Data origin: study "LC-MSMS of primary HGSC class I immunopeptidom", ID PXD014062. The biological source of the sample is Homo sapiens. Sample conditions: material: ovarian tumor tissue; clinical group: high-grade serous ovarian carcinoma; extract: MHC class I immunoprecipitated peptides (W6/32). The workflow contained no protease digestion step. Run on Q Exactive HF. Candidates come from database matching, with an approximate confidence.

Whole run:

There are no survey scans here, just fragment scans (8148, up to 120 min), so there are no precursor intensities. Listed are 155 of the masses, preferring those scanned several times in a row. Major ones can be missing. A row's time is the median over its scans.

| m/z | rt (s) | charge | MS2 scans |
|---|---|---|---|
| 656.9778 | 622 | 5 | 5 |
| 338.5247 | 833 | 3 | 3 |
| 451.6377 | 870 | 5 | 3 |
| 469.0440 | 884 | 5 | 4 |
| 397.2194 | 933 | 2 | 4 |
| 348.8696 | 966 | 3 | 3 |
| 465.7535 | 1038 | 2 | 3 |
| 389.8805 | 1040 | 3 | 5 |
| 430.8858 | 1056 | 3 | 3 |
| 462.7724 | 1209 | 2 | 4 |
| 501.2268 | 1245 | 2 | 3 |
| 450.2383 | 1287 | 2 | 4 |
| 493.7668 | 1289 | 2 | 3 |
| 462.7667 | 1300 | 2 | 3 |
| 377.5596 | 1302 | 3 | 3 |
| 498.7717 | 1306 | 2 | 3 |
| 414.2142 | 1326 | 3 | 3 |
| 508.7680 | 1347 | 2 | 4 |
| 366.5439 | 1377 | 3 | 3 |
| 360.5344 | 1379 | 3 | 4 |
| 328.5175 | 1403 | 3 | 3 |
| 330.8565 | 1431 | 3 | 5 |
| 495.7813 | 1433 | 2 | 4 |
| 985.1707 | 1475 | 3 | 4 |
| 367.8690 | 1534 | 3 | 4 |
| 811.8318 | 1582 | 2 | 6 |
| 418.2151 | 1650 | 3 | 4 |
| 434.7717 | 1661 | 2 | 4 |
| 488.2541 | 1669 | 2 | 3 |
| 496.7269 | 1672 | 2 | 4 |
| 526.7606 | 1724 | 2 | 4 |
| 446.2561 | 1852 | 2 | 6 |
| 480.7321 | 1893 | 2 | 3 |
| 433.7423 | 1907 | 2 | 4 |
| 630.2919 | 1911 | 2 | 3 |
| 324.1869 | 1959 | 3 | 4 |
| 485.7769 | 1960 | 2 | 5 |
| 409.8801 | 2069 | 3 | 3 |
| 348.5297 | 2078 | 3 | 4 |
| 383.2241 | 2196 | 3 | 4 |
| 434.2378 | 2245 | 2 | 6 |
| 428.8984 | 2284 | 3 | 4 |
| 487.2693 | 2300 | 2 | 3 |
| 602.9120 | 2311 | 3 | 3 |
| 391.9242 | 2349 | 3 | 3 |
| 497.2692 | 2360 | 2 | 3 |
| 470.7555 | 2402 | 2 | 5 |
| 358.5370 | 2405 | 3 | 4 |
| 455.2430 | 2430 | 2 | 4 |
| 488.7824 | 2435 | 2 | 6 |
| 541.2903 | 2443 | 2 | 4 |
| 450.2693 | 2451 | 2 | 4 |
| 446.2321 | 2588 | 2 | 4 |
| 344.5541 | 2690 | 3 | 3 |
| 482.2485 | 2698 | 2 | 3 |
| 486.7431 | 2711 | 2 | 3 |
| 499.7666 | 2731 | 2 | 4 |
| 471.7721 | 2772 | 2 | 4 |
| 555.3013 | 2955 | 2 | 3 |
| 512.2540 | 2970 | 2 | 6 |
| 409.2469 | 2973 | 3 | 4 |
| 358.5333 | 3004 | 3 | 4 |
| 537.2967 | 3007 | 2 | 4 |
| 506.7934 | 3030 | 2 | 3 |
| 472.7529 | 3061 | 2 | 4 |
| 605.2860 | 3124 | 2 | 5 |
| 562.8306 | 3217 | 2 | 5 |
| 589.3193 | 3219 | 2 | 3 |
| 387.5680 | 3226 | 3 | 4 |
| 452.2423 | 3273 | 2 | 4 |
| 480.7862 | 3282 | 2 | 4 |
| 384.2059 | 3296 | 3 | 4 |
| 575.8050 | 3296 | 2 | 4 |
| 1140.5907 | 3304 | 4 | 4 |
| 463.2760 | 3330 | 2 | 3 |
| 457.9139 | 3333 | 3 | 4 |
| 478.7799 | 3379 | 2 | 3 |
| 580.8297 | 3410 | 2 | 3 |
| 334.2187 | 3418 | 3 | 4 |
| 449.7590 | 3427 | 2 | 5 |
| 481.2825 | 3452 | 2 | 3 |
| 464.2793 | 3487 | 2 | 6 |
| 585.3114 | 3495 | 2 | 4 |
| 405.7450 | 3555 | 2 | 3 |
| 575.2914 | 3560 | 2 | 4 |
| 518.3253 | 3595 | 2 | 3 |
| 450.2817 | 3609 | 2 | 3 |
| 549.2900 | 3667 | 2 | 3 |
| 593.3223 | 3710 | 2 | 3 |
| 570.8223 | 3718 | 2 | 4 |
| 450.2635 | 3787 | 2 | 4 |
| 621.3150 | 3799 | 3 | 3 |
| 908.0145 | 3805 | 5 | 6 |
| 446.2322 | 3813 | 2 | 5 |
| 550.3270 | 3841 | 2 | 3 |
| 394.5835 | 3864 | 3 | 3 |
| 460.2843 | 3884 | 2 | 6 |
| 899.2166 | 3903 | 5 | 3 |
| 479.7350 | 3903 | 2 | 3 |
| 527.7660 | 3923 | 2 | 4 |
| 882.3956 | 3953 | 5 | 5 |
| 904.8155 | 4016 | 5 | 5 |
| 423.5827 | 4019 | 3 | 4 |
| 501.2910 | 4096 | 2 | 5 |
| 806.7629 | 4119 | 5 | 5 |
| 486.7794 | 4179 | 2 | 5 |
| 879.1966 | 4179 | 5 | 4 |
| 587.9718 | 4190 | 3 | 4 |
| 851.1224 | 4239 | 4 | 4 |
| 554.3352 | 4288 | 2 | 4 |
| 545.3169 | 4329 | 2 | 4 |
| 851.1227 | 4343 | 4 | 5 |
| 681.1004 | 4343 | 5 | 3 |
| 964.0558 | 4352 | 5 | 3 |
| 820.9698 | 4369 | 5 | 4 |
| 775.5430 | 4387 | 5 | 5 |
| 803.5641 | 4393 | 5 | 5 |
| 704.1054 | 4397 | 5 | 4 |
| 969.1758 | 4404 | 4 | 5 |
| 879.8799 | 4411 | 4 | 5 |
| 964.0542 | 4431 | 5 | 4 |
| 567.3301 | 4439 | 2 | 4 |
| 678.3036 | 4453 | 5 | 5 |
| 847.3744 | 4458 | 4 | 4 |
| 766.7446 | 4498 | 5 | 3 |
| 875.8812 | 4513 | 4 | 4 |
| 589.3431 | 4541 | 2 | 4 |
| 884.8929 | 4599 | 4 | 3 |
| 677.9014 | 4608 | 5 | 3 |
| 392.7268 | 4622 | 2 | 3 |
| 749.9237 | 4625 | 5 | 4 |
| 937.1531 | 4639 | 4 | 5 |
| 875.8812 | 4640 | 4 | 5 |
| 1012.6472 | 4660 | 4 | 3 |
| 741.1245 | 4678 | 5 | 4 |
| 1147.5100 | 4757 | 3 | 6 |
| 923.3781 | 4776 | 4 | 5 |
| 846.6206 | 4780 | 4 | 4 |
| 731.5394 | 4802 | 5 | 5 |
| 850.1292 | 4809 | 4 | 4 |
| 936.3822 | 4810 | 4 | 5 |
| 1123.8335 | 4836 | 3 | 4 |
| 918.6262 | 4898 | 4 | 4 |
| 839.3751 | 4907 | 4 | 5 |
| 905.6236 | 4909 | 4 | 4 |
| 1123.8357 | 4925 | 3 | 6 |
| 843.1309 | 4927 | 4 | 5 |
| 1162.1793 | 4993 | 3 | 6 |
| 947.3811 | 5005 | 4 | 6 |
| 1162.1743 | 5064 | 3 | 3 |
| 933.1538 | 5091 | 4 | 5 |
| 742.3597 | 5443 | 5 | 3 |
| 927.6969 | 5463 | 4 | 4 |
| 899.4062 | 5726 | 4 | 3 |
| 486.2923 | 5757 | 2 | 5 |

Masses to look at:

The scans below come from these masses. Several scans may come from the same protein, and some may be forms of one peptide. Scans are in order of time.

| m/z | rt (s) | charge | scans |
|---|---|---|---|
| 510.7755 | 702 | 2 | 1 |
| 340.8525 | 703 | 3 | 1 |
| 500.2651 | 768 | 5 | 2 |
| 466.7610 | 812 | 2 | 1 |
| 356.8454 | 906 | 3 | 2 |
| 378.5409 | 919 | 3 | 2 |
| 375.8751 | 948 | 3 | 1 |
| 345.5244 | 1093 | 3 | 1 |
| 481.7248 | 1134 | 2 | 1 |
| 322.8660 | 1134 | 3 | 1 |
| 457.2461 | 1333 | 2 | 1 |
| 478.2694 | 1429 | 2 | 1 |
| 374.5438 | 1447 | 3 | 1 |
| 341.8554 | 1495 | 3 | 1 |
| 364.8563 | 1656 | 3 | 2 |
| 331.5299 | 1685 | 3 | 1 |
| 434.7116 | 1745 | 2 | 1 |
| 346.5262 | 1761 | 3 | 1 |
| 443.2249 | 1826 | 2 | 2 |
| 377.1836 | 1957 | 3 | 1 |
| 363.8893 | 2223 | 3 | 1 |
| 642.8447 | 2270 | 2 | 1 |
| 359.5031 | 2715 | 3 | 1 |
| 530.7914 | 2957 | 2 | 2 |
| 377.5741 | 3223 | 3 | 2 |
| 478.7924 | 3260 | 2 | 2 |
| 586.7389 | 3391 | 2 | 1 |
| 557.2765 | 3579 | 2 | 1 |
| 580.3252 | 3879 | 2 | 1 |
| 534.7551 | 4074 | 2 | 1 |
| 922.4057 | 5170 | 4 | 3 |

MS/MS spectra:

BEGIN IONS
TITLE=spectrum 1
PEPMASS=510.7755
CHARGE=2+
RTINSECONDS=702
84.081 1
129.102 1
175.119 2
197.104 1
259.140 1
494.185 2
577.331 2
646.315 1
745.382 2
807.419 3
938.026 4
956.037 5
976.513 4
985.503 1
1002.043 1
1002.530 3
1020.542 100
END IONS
Peak labels: 175.119 y(1) | 577.331 y(5) | 807.419 y(7) | 646.315 b(6) | 745.382 b(7) | 259.140 y(2)-NH3 | 197.104 b(2)-NH3 | 1020.542 precursor
Match: GRTETTVTR
Reliability: highly likely

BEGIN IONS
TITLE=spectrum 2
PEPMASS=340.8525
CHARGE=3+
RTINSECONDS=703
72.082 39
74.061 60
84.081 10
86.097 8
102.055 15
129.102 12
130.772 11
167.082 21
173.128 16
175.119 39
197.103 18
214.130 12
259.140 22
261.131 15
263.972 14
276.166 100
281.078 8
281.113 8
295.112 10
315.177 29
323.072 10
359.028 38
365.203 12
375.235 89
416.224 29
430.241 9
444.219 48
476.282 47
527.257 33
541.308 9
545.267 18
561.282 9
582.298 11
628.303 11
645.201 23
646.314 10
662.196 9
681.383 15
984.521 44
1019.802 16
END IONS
Peak labels: 175.119 y(1) | 276.166 y(2) | 375.235 y(3) | 476.282 y(4) | 214.130 b(2) | 315.177 b(3) | 444.219 b(4) | 545.267 b(5) | 646.314 b(6) | 259.140 y(2)-NH3 | 197.103 b(2)-NH3 | 527.257 b(5)-H2O | 628.303 b(6)-H2O | 416.224 a(4) | 72.082 Imm-V | 74.061 Imm-T | 102.055 Imm-E
Match: GRTETTVTR
Reliability: almost certain

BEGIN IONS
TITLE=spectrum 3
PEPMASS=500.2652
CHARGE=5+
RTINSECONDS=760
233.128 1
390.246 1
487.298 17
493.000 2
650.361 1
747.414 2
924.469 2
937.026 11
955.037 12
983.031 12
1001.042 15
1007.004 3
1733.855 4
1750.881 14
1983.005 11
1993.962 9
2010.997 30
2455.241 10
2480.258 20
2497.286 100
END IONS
Peak labels: 747.414 y(6) | 650.361 b(5) | 1750.881 b(15) | 924.469 b(16)(2+) | 1733.855 b(15)-NH3
Match: FELLFWGRTSAGTRQPQFISR
Reliability: about even

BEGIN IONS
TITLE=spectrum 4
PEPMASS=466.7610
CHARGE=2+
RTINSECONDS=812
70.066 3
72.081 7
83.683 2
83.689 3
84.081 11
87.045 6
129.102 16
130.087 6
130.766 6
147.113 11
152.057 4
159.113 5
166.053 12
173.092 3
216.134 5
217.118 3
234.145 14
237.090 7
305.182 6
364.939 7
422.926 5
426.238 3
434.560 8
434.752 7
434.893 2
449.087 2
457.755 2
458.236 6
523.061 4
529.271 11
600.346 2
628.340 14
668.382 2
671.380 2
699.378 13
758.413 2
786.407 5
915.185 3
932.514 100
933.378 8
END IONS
Peak labels: 147.113 y(1) | 234.145 y(2) | 305.182 y(3) | 458.236 b(4) | 529.271 b(5) | 628.340 b(6) | 699.378 b(7) | 786.407 b(8) | 129.102 y(1)-H2O | 130.087 y(1)-NH3 | 216.134 y(2)-H2O | 217.118 y(2)-NH3 | 600.346 a(6) | 671.380 a(7) | 758.413 a(8) | 457.755 precursor-H2O(2+) | 932.514 precursor | 72.081 Imm-V | 84.081 Imm-K-NH3
Match: SRVDAVASK
Reliability: almost certain

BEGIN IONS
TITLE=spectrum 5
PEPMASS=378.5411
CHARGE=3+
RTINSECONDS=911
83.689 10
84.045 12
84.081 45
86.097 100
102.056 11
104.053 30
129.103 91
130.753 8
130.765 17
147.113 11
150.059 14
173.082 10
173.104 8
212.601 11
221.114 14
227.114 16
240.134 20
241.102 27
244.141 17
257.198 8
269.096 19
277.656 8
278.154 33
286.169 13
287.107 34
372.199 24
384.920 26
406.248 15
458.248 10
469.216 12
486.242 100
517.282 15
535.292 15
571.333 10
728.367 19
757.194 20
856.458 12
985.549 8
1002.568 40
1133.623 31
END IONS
Peak labels: 150.059 y(1) | 278.154 y(2) | 406.248 y(3) | 535.292 y(4) | 244.141 b(2) | 372.199 b(3) | 486.242 b(4) | 728.367 b(6) | 856.458 b(7) | 517.282 y(4)-H2O | 227.114 b(2)-NH3 | 469.216 b(4)-NH3 | 458.248 a(4) | 257.198 int. KK | 84.045 Imm-E-H2O | 84.081 Imm-K-NH3 | 86.097 Imm-L/I | 102.056 Imm-E | 104.053 Imm-M
Match: SRQNIEKKM
Reliability: almost certain

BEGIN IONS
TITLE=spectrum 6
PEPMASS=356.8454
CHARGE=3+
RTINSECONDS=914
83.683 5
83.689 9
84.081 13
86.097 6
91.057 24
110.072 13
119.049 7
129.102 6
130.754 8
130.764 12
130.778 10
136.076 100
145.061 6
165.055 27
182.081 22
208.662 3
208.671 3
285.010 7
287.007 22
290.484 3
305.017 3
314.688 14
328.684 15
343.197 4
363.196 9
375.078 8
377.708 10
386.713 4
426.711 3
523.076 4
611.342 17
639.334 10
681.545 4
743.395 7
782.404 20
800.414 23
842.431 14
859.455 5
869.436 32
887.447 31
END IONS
Peak labels: 182.081 y(1) | 328.684 b(5)(2+) | 743.395 b(6) | 800.414 b(7) | 887.447 b(8) | 639.334 b(5)-NH3 | 363.196 b(6)-H2O(2+) | 782.404 b(7)-H2O | 869.436 b(8)-H2O | 859.455 a(8) | 145.061 int. SG | 84.081 Imm-K-NH3 | 110.072 Imm-H | 136.076 Imm-Y
Match: KRFSHSGSY
Reliability: almost certain

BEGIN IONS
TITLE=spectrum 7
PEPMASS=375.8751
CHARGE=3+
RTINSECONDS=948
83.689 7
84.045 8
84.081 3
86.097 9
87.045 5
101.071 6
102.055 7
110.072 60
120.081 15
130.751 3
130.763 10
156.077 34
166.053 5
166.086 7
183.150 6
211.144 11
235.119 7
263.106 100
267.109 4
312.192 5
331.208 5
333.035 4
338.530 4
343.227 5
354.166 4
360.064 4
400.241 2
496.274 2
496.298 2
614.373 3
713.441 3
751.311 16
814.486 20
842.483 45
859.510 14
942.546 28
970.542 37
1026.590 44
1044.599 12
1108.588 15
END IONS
Peak labels: 156.077 y(1) | 400.241 b(3) | 614.373 b(5) | 713.441 b(6) | 842.483 b(7) | 970.542 b(8) | 267.109 y(2)-NH3 | 496.298 b(4)-NH3 | 814.486 a(7) | 942.546 a(8) | 84.045 Imm-E-H2O | 86.097 Imm-L/I | 101.071 Imm-Q | 102.055 Imm-E | 110.072 Imm-H
Match: RRSITVEQH
Reliability: almost certain

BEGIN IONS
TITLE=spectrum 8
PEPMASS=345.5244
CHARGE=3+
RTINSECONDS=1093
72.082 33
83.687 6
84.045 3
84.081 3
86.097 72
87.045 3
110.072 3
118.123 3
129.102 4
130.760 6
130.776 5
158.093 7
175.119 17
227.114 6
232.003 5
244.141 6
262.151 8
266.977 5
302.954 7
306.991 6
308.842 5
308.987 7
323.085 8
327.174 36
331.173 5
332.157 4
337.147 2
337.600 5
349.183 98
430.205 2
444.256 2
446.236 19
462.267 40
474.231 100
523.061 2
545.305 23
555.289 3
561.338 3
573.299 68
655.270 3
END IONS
Peak labels: 175.119 y(1) | 262.151 y(2) | 349.183 y(3) | 462.267 y(4) | 561.338 y(5) | 244.141 b(2) | 474.231 b(4) | 573.299 b(5) | 158.093 y(1)-NH3 | 331.173 y(3)-H2O | 332.157 y(3)-NH3 | 444.256 y(4)-H2O | 227.114 b(2)-NH3 | 327.174 b(3)-H2O | 555.289 b(5)-H2O | 446.236 a(4) | 545.305 a(5) | 72.082 Imm-V | 84.045 Imm-E-H2O | 86.097 Imm-L/I
Match: SRTEVISSR
Reliability: almost certain

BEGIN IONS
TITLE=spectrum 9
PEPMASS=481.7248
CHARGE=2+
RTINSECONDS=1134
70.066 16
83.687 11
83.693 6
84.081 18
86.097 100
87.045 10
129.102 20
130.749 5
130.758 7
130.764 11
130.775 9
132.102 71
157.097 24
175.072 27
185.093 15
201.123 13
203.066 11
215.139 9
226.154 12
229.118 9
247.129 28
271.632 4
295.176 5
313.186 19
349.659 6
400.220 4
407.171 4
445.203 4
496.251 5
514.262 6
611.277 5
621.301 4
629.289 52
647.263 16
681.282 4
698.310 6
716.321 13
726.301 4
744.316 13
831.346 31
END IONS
Peak labels: 132.102 y(1) | 247.129 y(2) | 185.093 b(2) | 313.186 b(3) | 400.220 b(4) | 514.262 b(5) | 629.289 b(6) | 716.321 b(7) | 831.346 b(8) | 229.118 y(2)-H2O | 295.176 b(3)-H2O | 496.251 b(5)-H2O | 611.277 b(6)-H2O | 698.310 b(7)-H2O | 349.659 b(7)-H2O(2+) | 407.171 b(8)-H2O(2+) | 157.097 a(2) | 175.072 int. DS-CO | 203.066 int. DS | 226.154 int. PK | 445.203 int. KSND | 70.066 Imm-P | 84.081 Imm-K-NH3 | 86.097 Imm-L/I
Match: SPKSNDSDL
Reliability: almost certain

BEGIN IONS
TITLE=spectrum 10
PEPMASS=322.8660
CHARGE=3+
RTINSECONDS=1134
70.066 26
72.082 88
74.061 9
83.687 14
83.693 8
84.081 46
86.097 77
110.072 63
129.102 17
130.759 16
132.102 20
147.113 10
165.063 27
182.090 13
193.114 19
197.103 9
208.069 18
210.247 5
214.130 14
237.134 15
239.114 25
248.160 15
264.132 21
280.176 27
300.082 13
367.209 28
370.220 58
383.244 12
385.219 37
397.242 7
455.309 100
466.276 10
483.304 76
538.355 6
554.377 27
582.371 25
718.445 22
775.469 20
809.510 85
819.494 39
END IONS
Peak labels: 147.113 y(1) | 74.061 y(1)(2+) | 248.160 y(2) | 385.219 y(3) | 193.114 y(3)(2+) | 214.130 b(2) | 370.220 b(4) | 483.304 b(5) | 582.371 b(6) | 129.102 y(1)-H2O | 367.209 y(3)-H2O | 197.103 b(2)-NH3 | 466.276 b(5)-NH3 | 455.309 a(5) | 554.377 a(6) | 237.134 int. VH | 239.114 int. HT | 72.082 Imm-V | 84.081 Imm-K-NH3 | 86.097 Imm-L/I | 110.072 Imm-H
Match: GRVGLVHTK
Reliability: almost certain

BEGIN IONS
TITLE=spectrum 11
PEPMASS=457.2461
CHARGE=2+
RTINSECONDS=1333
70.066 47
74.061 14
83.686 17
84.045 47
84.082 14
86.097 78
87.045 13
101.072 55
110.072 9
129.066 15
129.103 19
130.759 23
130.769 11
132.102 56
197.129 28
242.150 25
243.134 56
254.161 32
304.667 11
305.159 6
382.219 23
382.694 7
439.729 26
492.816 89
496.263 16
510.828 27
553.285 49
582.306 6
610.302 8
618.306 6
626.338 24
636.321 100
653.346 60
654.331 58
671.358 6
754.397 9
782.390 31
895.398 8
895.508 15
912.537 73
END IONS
Peak labels: 132.102 y(1) | 254.161 b(2) | 382.219 b(3) | 496.263 b(5) | 553.285 b(6) | 654.331 b(7) | 782.390 b(8) | 242.150 y(2)-H2O | 243.134 y(2)-NH3 | 636.321 b(7)-H2O | 382.694 b(8)-H2O(2+) | 626.338 a(7) | 754.397 a(8) | 70.066 Imm-P | 74.061 Imm-T | 84.045 Imm-Q-NH3 | 86.097 Imm-L/I | 101.072 Imm-Q
Match: RPQGGGTQL
Reliability: almost certain

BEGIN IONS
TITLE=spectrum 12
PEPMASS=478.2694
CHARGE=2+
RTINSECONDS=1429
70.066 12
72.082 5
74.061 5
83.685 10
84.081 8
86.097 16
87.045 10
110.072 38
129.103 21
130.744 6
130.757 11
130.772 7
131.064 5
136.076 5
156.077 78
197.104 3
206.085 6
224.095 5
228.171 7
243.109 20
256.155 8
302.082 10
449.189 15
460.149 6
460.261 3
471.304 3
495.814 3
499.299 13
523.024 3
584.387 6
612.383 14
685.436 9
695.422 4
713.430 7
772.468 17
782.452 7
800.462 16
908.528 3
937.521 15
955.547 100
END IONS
Peak labels: 156.077 y(1) | 243.109 y(2) | 499.299 b(5) | 612.383 b(6) | 713.430 b(7) | 800.462 b(8) | 197.104 b(2)-NH3 | 695.422 b(7)-H2O | 782.452 b(8)-H2O | 471.304 a(5) | 584.387 a(6) | 685.436 a(7) | 772.468 a(8) | 72.082 Imm-V | 74.061 Imm-T | 86.097 Imm-L/I | 110.072 Imm-H
Match: GRSVVLTSH
Reliability: almost certain

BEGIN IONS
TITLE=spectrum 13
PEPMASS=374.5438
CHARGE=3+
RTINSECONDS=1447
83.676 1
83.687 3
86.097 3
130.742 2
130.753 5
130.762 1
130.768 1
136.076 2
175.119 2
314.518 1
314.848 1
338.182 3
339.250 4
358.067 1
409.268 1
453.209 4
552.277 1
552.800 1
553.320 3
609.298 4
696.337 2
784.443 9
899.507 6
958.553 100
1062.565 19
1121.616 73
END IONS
Peak labels: 338.182 y(2) | 453.209 y(3) | 552.277 y(4) | 609.298 y(5) | 696.337 y(6) | 784.443 b(7) | 409.268 b(3)-NH3 | 553.320 b(5)-NH3 | 1121.616 precursor | 86.097 Imm-L/I | 136.076 Imm-Y
Match: RRISGVDRY
Reliability: highly likely

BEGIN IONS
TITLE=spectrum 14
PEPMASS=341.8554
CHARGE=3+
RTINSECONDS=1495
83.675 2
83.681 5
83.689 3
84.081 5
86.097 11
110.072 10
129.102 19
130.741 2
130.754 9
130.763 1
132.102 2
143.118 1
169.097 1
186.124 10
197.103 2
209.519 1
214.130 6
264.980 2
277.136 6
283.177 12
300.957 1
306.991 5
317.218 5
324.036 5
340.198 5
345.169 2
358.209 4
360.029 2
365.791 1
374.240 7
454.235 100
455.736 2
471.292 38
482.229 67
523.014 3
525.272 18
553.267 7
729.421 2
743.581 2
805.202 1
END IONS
Peak labels: 132.102 y(1) | 317.218 y(3) | 374.240 y(4) | 471.292 y(5) | 340.198 y(7)(2+) | 214.130 b(2) | 345.169 b(3) | 482.229 b(4) | 553.267 b(5) | 277.136 b(5)(2+) | 197.103 b(2)-NH3 | 454.235 a(4) | 525.272 a(5) | 169.097 int. AP | 186.124 int. GK | 283.177 int. PGK | 84.081 Imm-K-NH3 | 86.097 Imm-L/I | 110.072 Imm-H
Match: GRMHAPGKGL
Reliability: almost certain

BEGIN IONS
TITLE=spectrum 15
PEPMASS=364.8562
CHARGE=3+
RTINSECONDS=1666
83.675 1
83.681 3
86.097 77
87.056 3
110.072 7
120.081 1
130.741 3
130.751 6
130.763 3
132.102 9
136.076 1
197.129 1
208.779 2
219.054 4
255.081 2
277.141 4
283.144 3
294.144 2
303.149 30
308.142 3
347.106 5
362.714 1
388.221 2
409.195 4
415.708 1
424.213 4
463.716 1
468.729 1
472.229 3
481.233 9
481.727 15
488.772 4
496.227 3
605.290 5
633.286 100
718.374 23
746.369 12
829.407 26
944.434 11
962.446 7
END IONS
Peak labels: 132.102 y(1) | 409.195 b(3) | 496.227 b(4) | 633.286 b(5) | 746.369 b(6) | 424.213 b(7)(2+) | 481.233 b(8)(2+) | 277.141 b(2)-NH3 | 308.142 b(5)-H2O(2+) | 829.407 b(7)-H2O | 944.434 b(8)-NH3 | 472.229 b(8)-H2O(2+) | 605.290 a(5) | 718.374 a(6) | 86.097 Imm-L/I | 87.056 Imm-N | 110.072 Imm-H
Match: HRDSHITNL
Reliability: almost certain

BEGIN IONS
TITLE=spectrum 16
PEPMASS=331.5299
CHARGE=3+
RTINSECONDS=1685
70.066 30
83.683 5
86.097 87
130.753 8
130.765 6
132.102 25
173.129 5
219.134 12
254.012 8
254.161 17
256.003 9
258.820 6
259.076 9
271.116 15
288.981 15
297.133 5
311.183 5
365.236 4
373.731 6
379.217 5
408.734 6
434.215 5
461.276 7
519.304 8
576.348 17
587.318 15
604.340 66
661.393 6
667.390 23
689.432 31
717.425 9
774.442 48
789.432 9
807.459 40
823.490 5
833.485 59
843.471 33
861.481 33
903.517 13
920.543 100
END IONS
Peak labels: 132.102 y(1) | 219.134 y(2) | 254.161 b(2) | 604.340 b(5) | 717.425 b(6) | 774.442 b(7) | 861.481 b(8) | 587.318 b(5)-NH3 | 379.217 b(7)-NH3(2+) | 843.471 b(8)-H2O | 576.348 a(5) | 689.432 a(6) | 833.485 a(8) | 311.183 int. PRG | 70.066 Imm-P | 86.097 Imm-L/I
Match: RPRGHLGSL
Reliability: almost certain

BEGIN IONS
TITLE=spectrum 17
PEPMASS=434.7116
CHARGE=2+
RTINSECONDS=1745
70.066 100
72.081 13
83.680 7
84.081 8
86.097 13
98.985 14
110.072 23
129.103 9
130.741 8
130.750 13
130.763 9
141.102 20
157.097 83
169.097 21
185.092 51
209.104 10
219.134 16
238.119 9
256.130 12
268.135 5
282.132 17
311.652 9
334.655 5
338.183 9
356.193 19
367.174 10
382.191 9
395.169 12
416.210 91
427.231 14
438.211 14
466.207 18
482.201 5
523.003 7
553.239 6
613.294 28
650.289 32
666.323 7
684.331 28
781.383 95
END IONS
Peak labels: 219.134 y(2) | 356.193 y(3) | 427.231 y(4) | 613.294 y(6) | 684.331 y(7) | 781.383 y(8) | 185.092 b(2) | 256.130 b(3) | 650.289 b(7) | 338.183 y(3)-H2O | 666.323 y(7)-H2O | 382.191 y(8)-H2O(2+) | 238.119 b(3)-H2O | 157.097 a(2) | 141.102 int. PA-CO | 169.097 int. PA | 209.104 int. AH | 395.169 int. GEAH | 70.066 Imm-P | 86.097 Imm-L/I | 110.072 Imm-H
Match: SPAGEAHSL
Reliability: almost certain

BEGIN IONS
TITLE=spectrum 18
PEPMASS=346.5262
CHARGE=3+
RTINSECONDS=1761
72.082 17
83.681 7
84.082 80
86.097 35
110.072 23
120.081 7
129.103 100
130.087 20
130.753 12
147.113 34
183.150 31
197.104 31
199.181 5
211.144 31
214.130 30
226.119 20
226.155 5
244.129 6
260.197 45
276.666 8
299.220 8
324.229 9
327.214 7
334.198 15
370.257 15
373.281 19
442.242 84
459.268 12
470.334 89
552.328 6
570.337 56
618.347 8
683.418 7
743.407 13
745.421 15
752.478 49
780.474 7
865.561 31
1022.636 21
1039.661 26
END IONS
Peak labels: 552.328 y(6) | 276.666 y(6)(2+) | 442.242 b(10)(2+) | 86.097 Imm-L/I | 110.072 Imm-H
Match: GPHPPGGLLGH-(amid)
Reliability: about even
Likely interfering peptide: GRIDKPILK (3+), giving 147.113 y(1) | 214.130 b(2) | 260.197 y(2) | 327.214 b(3) | 373.281 y(3) | 470.334 y(4) | 570.337 b(5) | 780.474 b(7)

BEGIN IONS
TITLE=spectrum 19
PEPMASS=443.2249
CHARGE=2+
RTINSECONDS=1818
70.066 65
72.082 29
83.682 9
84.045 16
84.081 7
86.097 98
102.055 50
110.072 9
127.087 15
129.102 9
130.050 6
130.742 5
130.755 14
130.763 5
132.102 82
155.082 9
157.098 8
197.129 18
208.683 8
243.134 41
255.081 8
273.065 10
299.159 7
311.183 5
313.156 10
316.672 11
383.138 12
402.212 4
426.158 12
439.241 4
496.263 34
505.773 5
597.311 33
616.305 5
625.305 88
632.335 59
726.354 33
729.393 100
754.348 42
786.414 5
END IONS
Peak labels: 132.102 y(1) | 155.082 b(2) | 311.183 b(3) | 439.241 b(5) | 496.263 b(6) | 625.305 b(7) | 313.156 b(7)(2+) | 754.348 b(8) | 243.134 y(2)-H2O | 127.087 a(2) | 597.311 a(7) | 726.354 a(8) | 70.066 Imm-P | 84.045 Imm-E-H2O | 86.097 Imm-L/I | 102.055 Imm-E
Match: GPRAGGEEL
Reliability: almost certain

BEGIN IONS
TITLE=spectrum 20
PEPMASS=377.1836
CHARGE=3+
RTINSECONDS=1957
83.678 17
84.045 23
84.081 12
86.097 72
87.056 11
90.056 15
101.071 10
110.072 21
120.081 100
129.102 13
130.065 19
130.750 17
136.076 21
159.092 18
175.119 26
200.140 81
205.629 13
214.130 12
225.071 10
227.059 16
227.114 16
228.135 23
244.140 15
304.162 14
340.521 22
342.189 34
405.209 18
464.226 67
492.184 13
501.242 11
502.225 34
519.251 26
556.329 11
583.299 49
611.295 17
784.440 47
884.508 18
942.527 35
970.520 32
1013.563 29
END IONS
Peak labels: 175.119 y(1) | 304.162 y(2) | 405.209 y(3) | 519.251 y(4) | 244.140 b(2) | 464.226 b(4) | 611.295 b(5) | 501.242 y(4)-H2O | 502.225 y(4)-NH3 | 227.114 b(2)-NH3 | 583.299 a(5) | 84.045 Imm-E-H2O | 87.056 Imm-N | 120.081 Imm-F | 136.076 Imm-Y
Match: SRYGFNTER
Reliability: almost certain

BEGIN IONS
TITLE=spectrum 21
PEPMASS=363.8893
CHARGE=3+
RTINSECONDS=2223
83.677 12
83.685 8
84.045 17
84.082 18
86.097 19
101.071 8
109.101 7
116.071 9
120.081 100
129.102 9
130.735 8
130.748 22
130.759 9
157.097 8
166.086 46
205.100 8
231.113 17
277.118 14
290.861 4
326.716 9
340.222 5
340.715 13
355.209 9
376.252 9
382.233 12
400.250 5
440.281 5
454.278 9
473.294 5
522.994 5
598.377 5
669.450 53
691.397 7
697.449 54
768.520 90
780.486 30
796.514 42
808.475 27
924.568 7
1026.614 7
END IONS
Peak labels: 166.086 y(1) | 598.377 b(5) | 697.449 b(6) | 796.514 b(7) | 924.568 b(8) | 277.118 y(2)-NH3 | 340.222 b(6)-H2O(2+) | 340.715 b(6)-NH3(2+) | 454.278 b(8)-NH3(2+) | 669.450 a(6) | 768.520 a(7) | 84.045 Imm-Q-NH3 | 84.082 Imm-K-NH3 | 101.071 Imm-Q | 120.081 Imm-F
Match: GRKKQVVQF
Reliability: almost certain

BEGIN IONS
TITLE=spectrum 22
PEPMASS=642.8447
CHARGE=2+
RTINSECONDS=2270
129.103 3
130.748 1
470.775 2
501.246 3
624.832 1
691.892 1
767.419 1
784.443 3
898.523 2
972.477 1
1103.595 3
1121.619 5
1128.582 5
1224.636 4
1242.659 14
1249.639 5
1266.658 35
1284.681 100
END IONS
Peak labels: 501.246 y(3) | 972.477 y(8) | 1128.582 y(9) | 784.443 b(7) | 470.775 b(8)(2+) | 1103.595 b(9) | 767.419 b(7)-NH3 | 1284.681 precursor
Match: RRISGVDRYY
Reliability: highly likely

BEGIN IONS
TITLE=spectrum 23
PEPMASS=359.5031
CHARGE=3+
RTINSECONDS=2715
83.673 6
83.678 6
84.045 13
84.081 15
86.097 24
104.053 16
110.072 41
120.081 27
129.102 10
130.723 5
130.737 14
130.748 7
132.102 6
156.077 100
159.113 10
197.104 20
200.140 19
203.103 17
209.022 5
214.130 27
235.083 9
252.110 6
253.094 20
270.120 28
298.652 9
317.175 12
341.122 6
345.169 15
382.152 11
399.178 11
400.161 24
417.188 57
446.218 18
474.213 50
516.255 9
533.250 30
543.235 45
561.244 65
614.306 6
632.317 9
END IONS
Peak labels: 156.077 y(1) | 270.120 y(2) | 417.188 y(3) | 516.255 y(4) | 214.130 b(2) | 345.169 b(3) | 474.213 b(4) | 561.244 b(5) | 252.110 y(2)-H2O | 253.094 y(2)-NH3 | 399.178 y(3)-H2O | 400.161 y(3)-NH3 | 197.104 b(2)-NH3 | 543.235 b(5)-H2O | 317.175 a(3) | 446.218 a(4) | 533.250 a(5) | 84.045 Imm-E-H2O | 104.053 Imm-M | 110.072 Imm-H | 120.081 Imm-F
Match: GRMESVFNH
Reliability: almost certain

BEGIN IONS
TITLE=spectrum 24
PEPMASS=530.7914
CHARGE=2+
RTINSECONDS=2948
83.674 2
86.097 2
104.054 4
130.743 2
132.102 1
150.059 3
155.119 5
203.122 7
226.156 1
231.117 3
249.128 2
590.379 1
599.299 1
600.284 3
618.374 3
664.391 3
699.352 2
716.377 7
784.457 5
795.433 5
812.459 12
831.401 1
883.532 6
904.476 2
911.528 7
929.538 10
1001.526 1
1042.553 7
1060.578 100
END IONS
Peak labels: 150.059 y(1) | 249.128 y(2) | 904.476 y(8) | 812.459 b(7) | 911.528 b(8) | 231.117 y(2)-H2O | 664.391 b(6)-NH3 | 795.433 b(7)-NH3 | 883.532 a(8) | 1060.578 precursor | 104.054 Imm-M
Match: RPRATVMVM
Reliability: highly likely

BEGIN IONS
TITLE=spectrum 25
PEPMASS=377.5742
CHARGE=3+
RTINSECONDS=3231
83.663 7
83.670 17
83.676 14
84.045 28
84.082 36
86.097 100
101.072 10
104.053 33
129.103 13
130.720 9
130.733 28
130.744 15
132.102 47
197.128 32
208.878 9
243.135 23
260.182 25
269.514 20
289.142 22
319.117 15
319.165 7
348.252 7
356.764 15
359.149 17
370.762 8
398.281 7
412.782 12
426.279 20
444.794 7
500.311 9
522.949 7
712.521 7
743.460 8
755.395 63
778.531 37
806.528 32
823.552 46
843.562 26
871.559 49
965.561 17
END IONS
Peak labels: 132.102 y(1) | 370.762 b(6)(2+) | 871.559 b(7) | 500.311 b(8)(2+) | 243.135 y(2)-NH3 | 843.562 a(7) | 84.045 Imm-Q-NH3 | 84.082 Imm-K-NH3 | 86.097 Imm-L/I | 101.072 Imm-Q | 104.053 Imm-M
Match: KIRKTIMQL
Reliability: almost certain

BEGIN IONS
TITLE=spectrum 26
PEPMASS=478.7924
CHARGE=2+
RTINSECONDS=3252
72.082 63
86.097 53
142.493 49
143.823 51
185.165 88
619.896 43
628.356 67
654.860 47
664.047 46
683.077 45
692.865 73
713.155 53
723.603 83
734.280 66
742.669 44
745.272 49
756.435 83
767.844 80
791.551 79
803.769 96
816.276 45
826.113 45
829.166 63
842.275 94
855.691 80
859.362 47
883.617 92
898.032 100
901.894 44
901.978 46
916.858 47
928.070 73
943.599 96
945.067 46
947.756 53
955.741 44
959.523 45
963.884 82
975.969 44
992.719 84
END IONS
Peak labels: -
Match: no confident match

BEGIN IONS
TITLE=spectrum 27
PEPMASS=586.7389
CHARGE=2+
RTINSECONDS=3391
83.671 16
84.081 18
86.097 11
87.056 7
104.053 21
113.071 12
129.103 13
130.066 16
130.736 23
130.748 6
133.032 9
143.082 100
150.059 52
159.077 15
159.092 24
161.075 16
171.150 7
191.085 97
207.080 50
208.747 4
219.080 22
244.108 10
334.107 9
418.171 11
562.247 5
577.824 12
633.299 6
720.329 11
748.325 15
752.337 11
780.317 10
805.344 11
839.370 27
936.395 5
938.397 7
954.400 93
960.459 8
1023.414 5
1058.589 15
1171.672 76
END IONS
Peak labels: 150.059 y(1) | 207.080 y(2) | 752.337 y(7) | 839.370 y(8) | 954.400 y(9) | 219.080 b(2) | 334.107 b(3) | 780.317 b(8) | 1023.414 b(10) | 936.395 y(9)-H2O | 191.085 a(2) | 244.108 int. GW | 418.171 int. SSGW | 84.081 Imm-K-NH3 | 104.053 Imm-M | 159.092 Imm-W
Match: SMDSKSSGWGM
Reliability: almost certain

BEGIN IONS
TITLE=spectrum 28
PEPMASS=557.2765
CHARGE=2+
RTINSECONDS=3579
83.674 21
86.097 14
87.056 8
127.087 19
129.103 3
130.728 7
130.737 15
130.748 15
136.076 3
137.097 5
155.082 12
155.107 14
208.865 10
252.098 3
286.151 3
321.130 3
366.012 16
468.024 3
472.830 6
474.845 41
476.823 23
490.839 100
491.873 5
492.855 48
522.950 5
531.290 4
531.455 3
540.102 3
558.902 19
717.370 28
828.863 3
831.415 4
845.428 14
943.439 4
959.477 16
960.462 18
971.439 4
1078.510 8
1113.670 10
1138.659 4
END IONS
Peak labels: 531.290 y(4) | 717.370 y(5) | 845.428 y(6) | 959.477 y(7) | 155.082 b(2) | 252.098 b(3)-NH3 | 127.087 a(2) | 86.097 Imm-L/I | 87.056 Imm-N
Match: GPNQWRDQL
Reliability: highly likely

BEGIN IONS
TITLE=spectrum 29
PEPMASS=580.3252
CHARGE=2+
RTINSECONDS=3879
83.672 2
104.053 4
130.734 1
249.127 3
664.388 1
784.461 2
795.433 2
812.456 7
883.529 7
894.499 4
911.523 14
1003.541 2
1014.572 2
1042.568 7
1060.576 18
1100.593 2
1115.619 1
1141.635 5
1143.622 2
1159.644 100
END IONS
Against scan 24, this peptide measures about 99.07 Da heavier. Shared peaks include that scan's b(7) and b(8). Moved by the same mass: scan 24's y(1) to 249.127 (y(2) here), y(8) to 1003.541 (y(9) here).
Peak labels: 249.127 y(2) | 1003.541 y(9) | 812.456 b(7) | 911.523 b(8) | 1042.568 b(9) | 664.388 b(6)-NH3 | 795.433 b(7)-NH3 | 894.499 b(8)-NH3 | 784.461 a(7) | 883.529 a(8) | 1014.572 a(9) | 1159.644 precursor | 104.053 Imm-M
Match: RPRATVMVMV
Reliability: highly likely

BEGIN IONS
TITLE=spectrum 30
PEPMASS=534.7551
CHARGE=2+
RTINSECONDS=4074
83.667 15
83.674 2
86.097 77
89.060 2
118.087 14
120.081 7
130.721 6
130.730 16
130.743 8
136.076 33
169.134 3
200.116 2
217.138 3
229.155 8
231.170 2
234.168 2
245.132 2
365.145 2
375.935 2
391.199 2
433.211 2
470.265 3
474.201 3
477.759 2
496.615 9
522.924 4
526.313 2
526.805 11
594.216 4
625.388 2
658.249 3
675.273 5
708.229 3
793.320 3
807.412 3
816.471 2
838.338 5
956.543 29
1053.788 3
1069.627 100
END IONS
Peak labels: 118.087 y(1) | 231.170 y(2) | 245.132 b(2) | 474.201 b(4) | 675.273 b(6) | 838.338 b(7) | 658.249 b(6)-NH3 | 217.138 a(2) | 365.145 int. SNY | 391.199 int. NYI | 86.097 Imm-L/I | 136.076 Imm-Y
Match: IMNDSNYIV
Reliability: almost certain

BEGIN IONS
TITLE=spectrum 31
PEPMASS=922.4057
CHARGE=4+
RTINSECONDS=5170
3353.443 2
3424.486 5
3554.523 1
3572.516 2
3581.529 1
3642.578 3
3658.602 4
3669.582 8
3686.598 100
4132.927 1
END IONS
Peak labels: -
Match: none found

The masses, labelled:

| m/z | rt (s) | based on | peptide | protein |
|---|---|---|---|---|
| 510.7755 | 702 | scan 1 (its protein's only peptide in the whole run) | GRTETTVTR | HAX1 (rests on one peptide) |
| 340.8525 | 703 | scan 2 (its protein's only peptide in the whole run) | GRTETTVTR | HAX1 (rests on one peptide) |
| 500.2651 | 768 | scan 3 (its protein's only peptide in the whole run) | FELLFWGRTSAGTRQPQFISR (uncertain) | VTN, if the peptide is right (rests on one peptide) |
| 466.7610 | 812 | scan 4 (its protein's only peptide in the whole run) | SRVDAVASK | CHMP1A (rests on one peptide) |
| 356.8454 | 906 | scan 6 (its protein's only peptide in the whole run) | KRFSHSGSY | ZEB2 (or a close relative) (rests on one peptide) |
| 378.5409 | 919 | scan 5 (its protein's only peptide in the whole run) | SRQNIEKKM | CAVIN2 (rests on one peptide) |
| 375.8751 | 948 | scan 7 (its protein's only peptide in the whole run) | RRSITVEQH | TMX2 (rests on one peptide) |
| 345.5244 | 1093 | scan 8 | SRTEVISSR | MUC16 |
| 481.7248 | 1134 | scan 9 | SPKSNDSDL | FNDC3B |
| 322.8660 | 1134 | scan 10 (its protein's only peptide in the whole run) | GRVGLVHTK | SH3BP4 (rests on one peptide) |
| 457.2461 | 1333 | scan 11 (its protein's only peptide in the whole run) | RPQGGGTQL | GAL3ST4 (rests on one peptide) |
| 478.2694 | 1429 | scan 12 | GRSVVLTSH | ABCA1 (or a close relative) |
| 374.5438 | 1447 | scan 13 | RRISGVDRY | NDUFA1 |
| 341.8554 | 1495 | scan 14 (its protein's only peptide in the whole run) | GRMHAPGKGL | RPS13 (rests on one peptide) |
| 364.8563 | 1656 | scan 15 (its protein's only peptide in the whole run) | HRDSHITNL | CORO7 (rests on one peptide) |
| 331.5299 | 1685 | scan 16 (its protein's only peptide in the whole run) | RPRGHLGSL | TEP1 (rests on one peptide) |
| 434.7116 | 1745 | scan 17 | SPAGEAHSL | MUC16 |
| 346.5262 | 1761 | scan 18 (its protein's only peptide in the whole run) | GPHPPGGLLGH-(amid) (only a guess) | WDR33, if the peptide is right (rests on one peptide) |
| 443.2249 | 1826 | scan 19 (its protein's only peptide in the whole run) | GPRAGGEEL | LRRFIP1 (rests on one peptide) |
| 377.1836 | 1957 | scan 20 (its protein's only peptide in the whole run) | SRYGFNTER | DHX57 (rests on one peptide) |
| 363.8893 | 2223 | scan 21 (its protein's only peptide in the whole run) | GRKKQVVQF | CRYZL1 (rests on one peptide) |
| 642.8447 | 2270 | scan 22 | RRISGVDRYY | NDUFA1 |
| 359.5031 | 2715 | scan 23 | GRMESVFNH | CYFIP1 |
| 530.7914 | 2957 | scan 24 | RPRATVMVM | ATP6AP2 |
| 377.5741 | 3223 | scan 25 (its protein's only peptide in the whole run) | KIRKTIMQL | POLR2E (rests on one peptide) |
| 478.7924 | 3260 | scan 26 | not assigned | - |
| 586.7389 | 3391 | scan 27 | SMDSKSSGWGM | TARDBP |
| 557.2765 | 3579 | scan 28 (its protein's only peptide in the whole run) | GPNQWRDQL | DYSF (rests on one peptide) |
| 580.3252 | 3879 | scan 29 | RPRATVMVMV | ATP6AP2 |
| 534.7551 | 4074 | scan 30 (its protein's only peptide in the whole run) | IMNDSNYIV | CSF1R (rests on one peptide) |
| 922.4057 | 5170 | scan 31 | not assigned | - |

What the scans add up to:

- Scans 8 and 17: 2 peptides of Mucin-16 (MUC16, Q8WXI7). These scans cover residues 2523-2531 and 8449-8457 of its 14507 residues.
- Scans 13 and 22: 2 peptides of NADH dehydrogenase [ubiquinone] 1 alpha subcomplex subunit 1 (NDUFA1, O15239). These scans cover residues 52-61 of its 70 residues.
- Scans 24 and 29: 2 peptides of Renin receptor (ATP6AP2, O75787). These scans cover residues 71-80 of its 350 residues.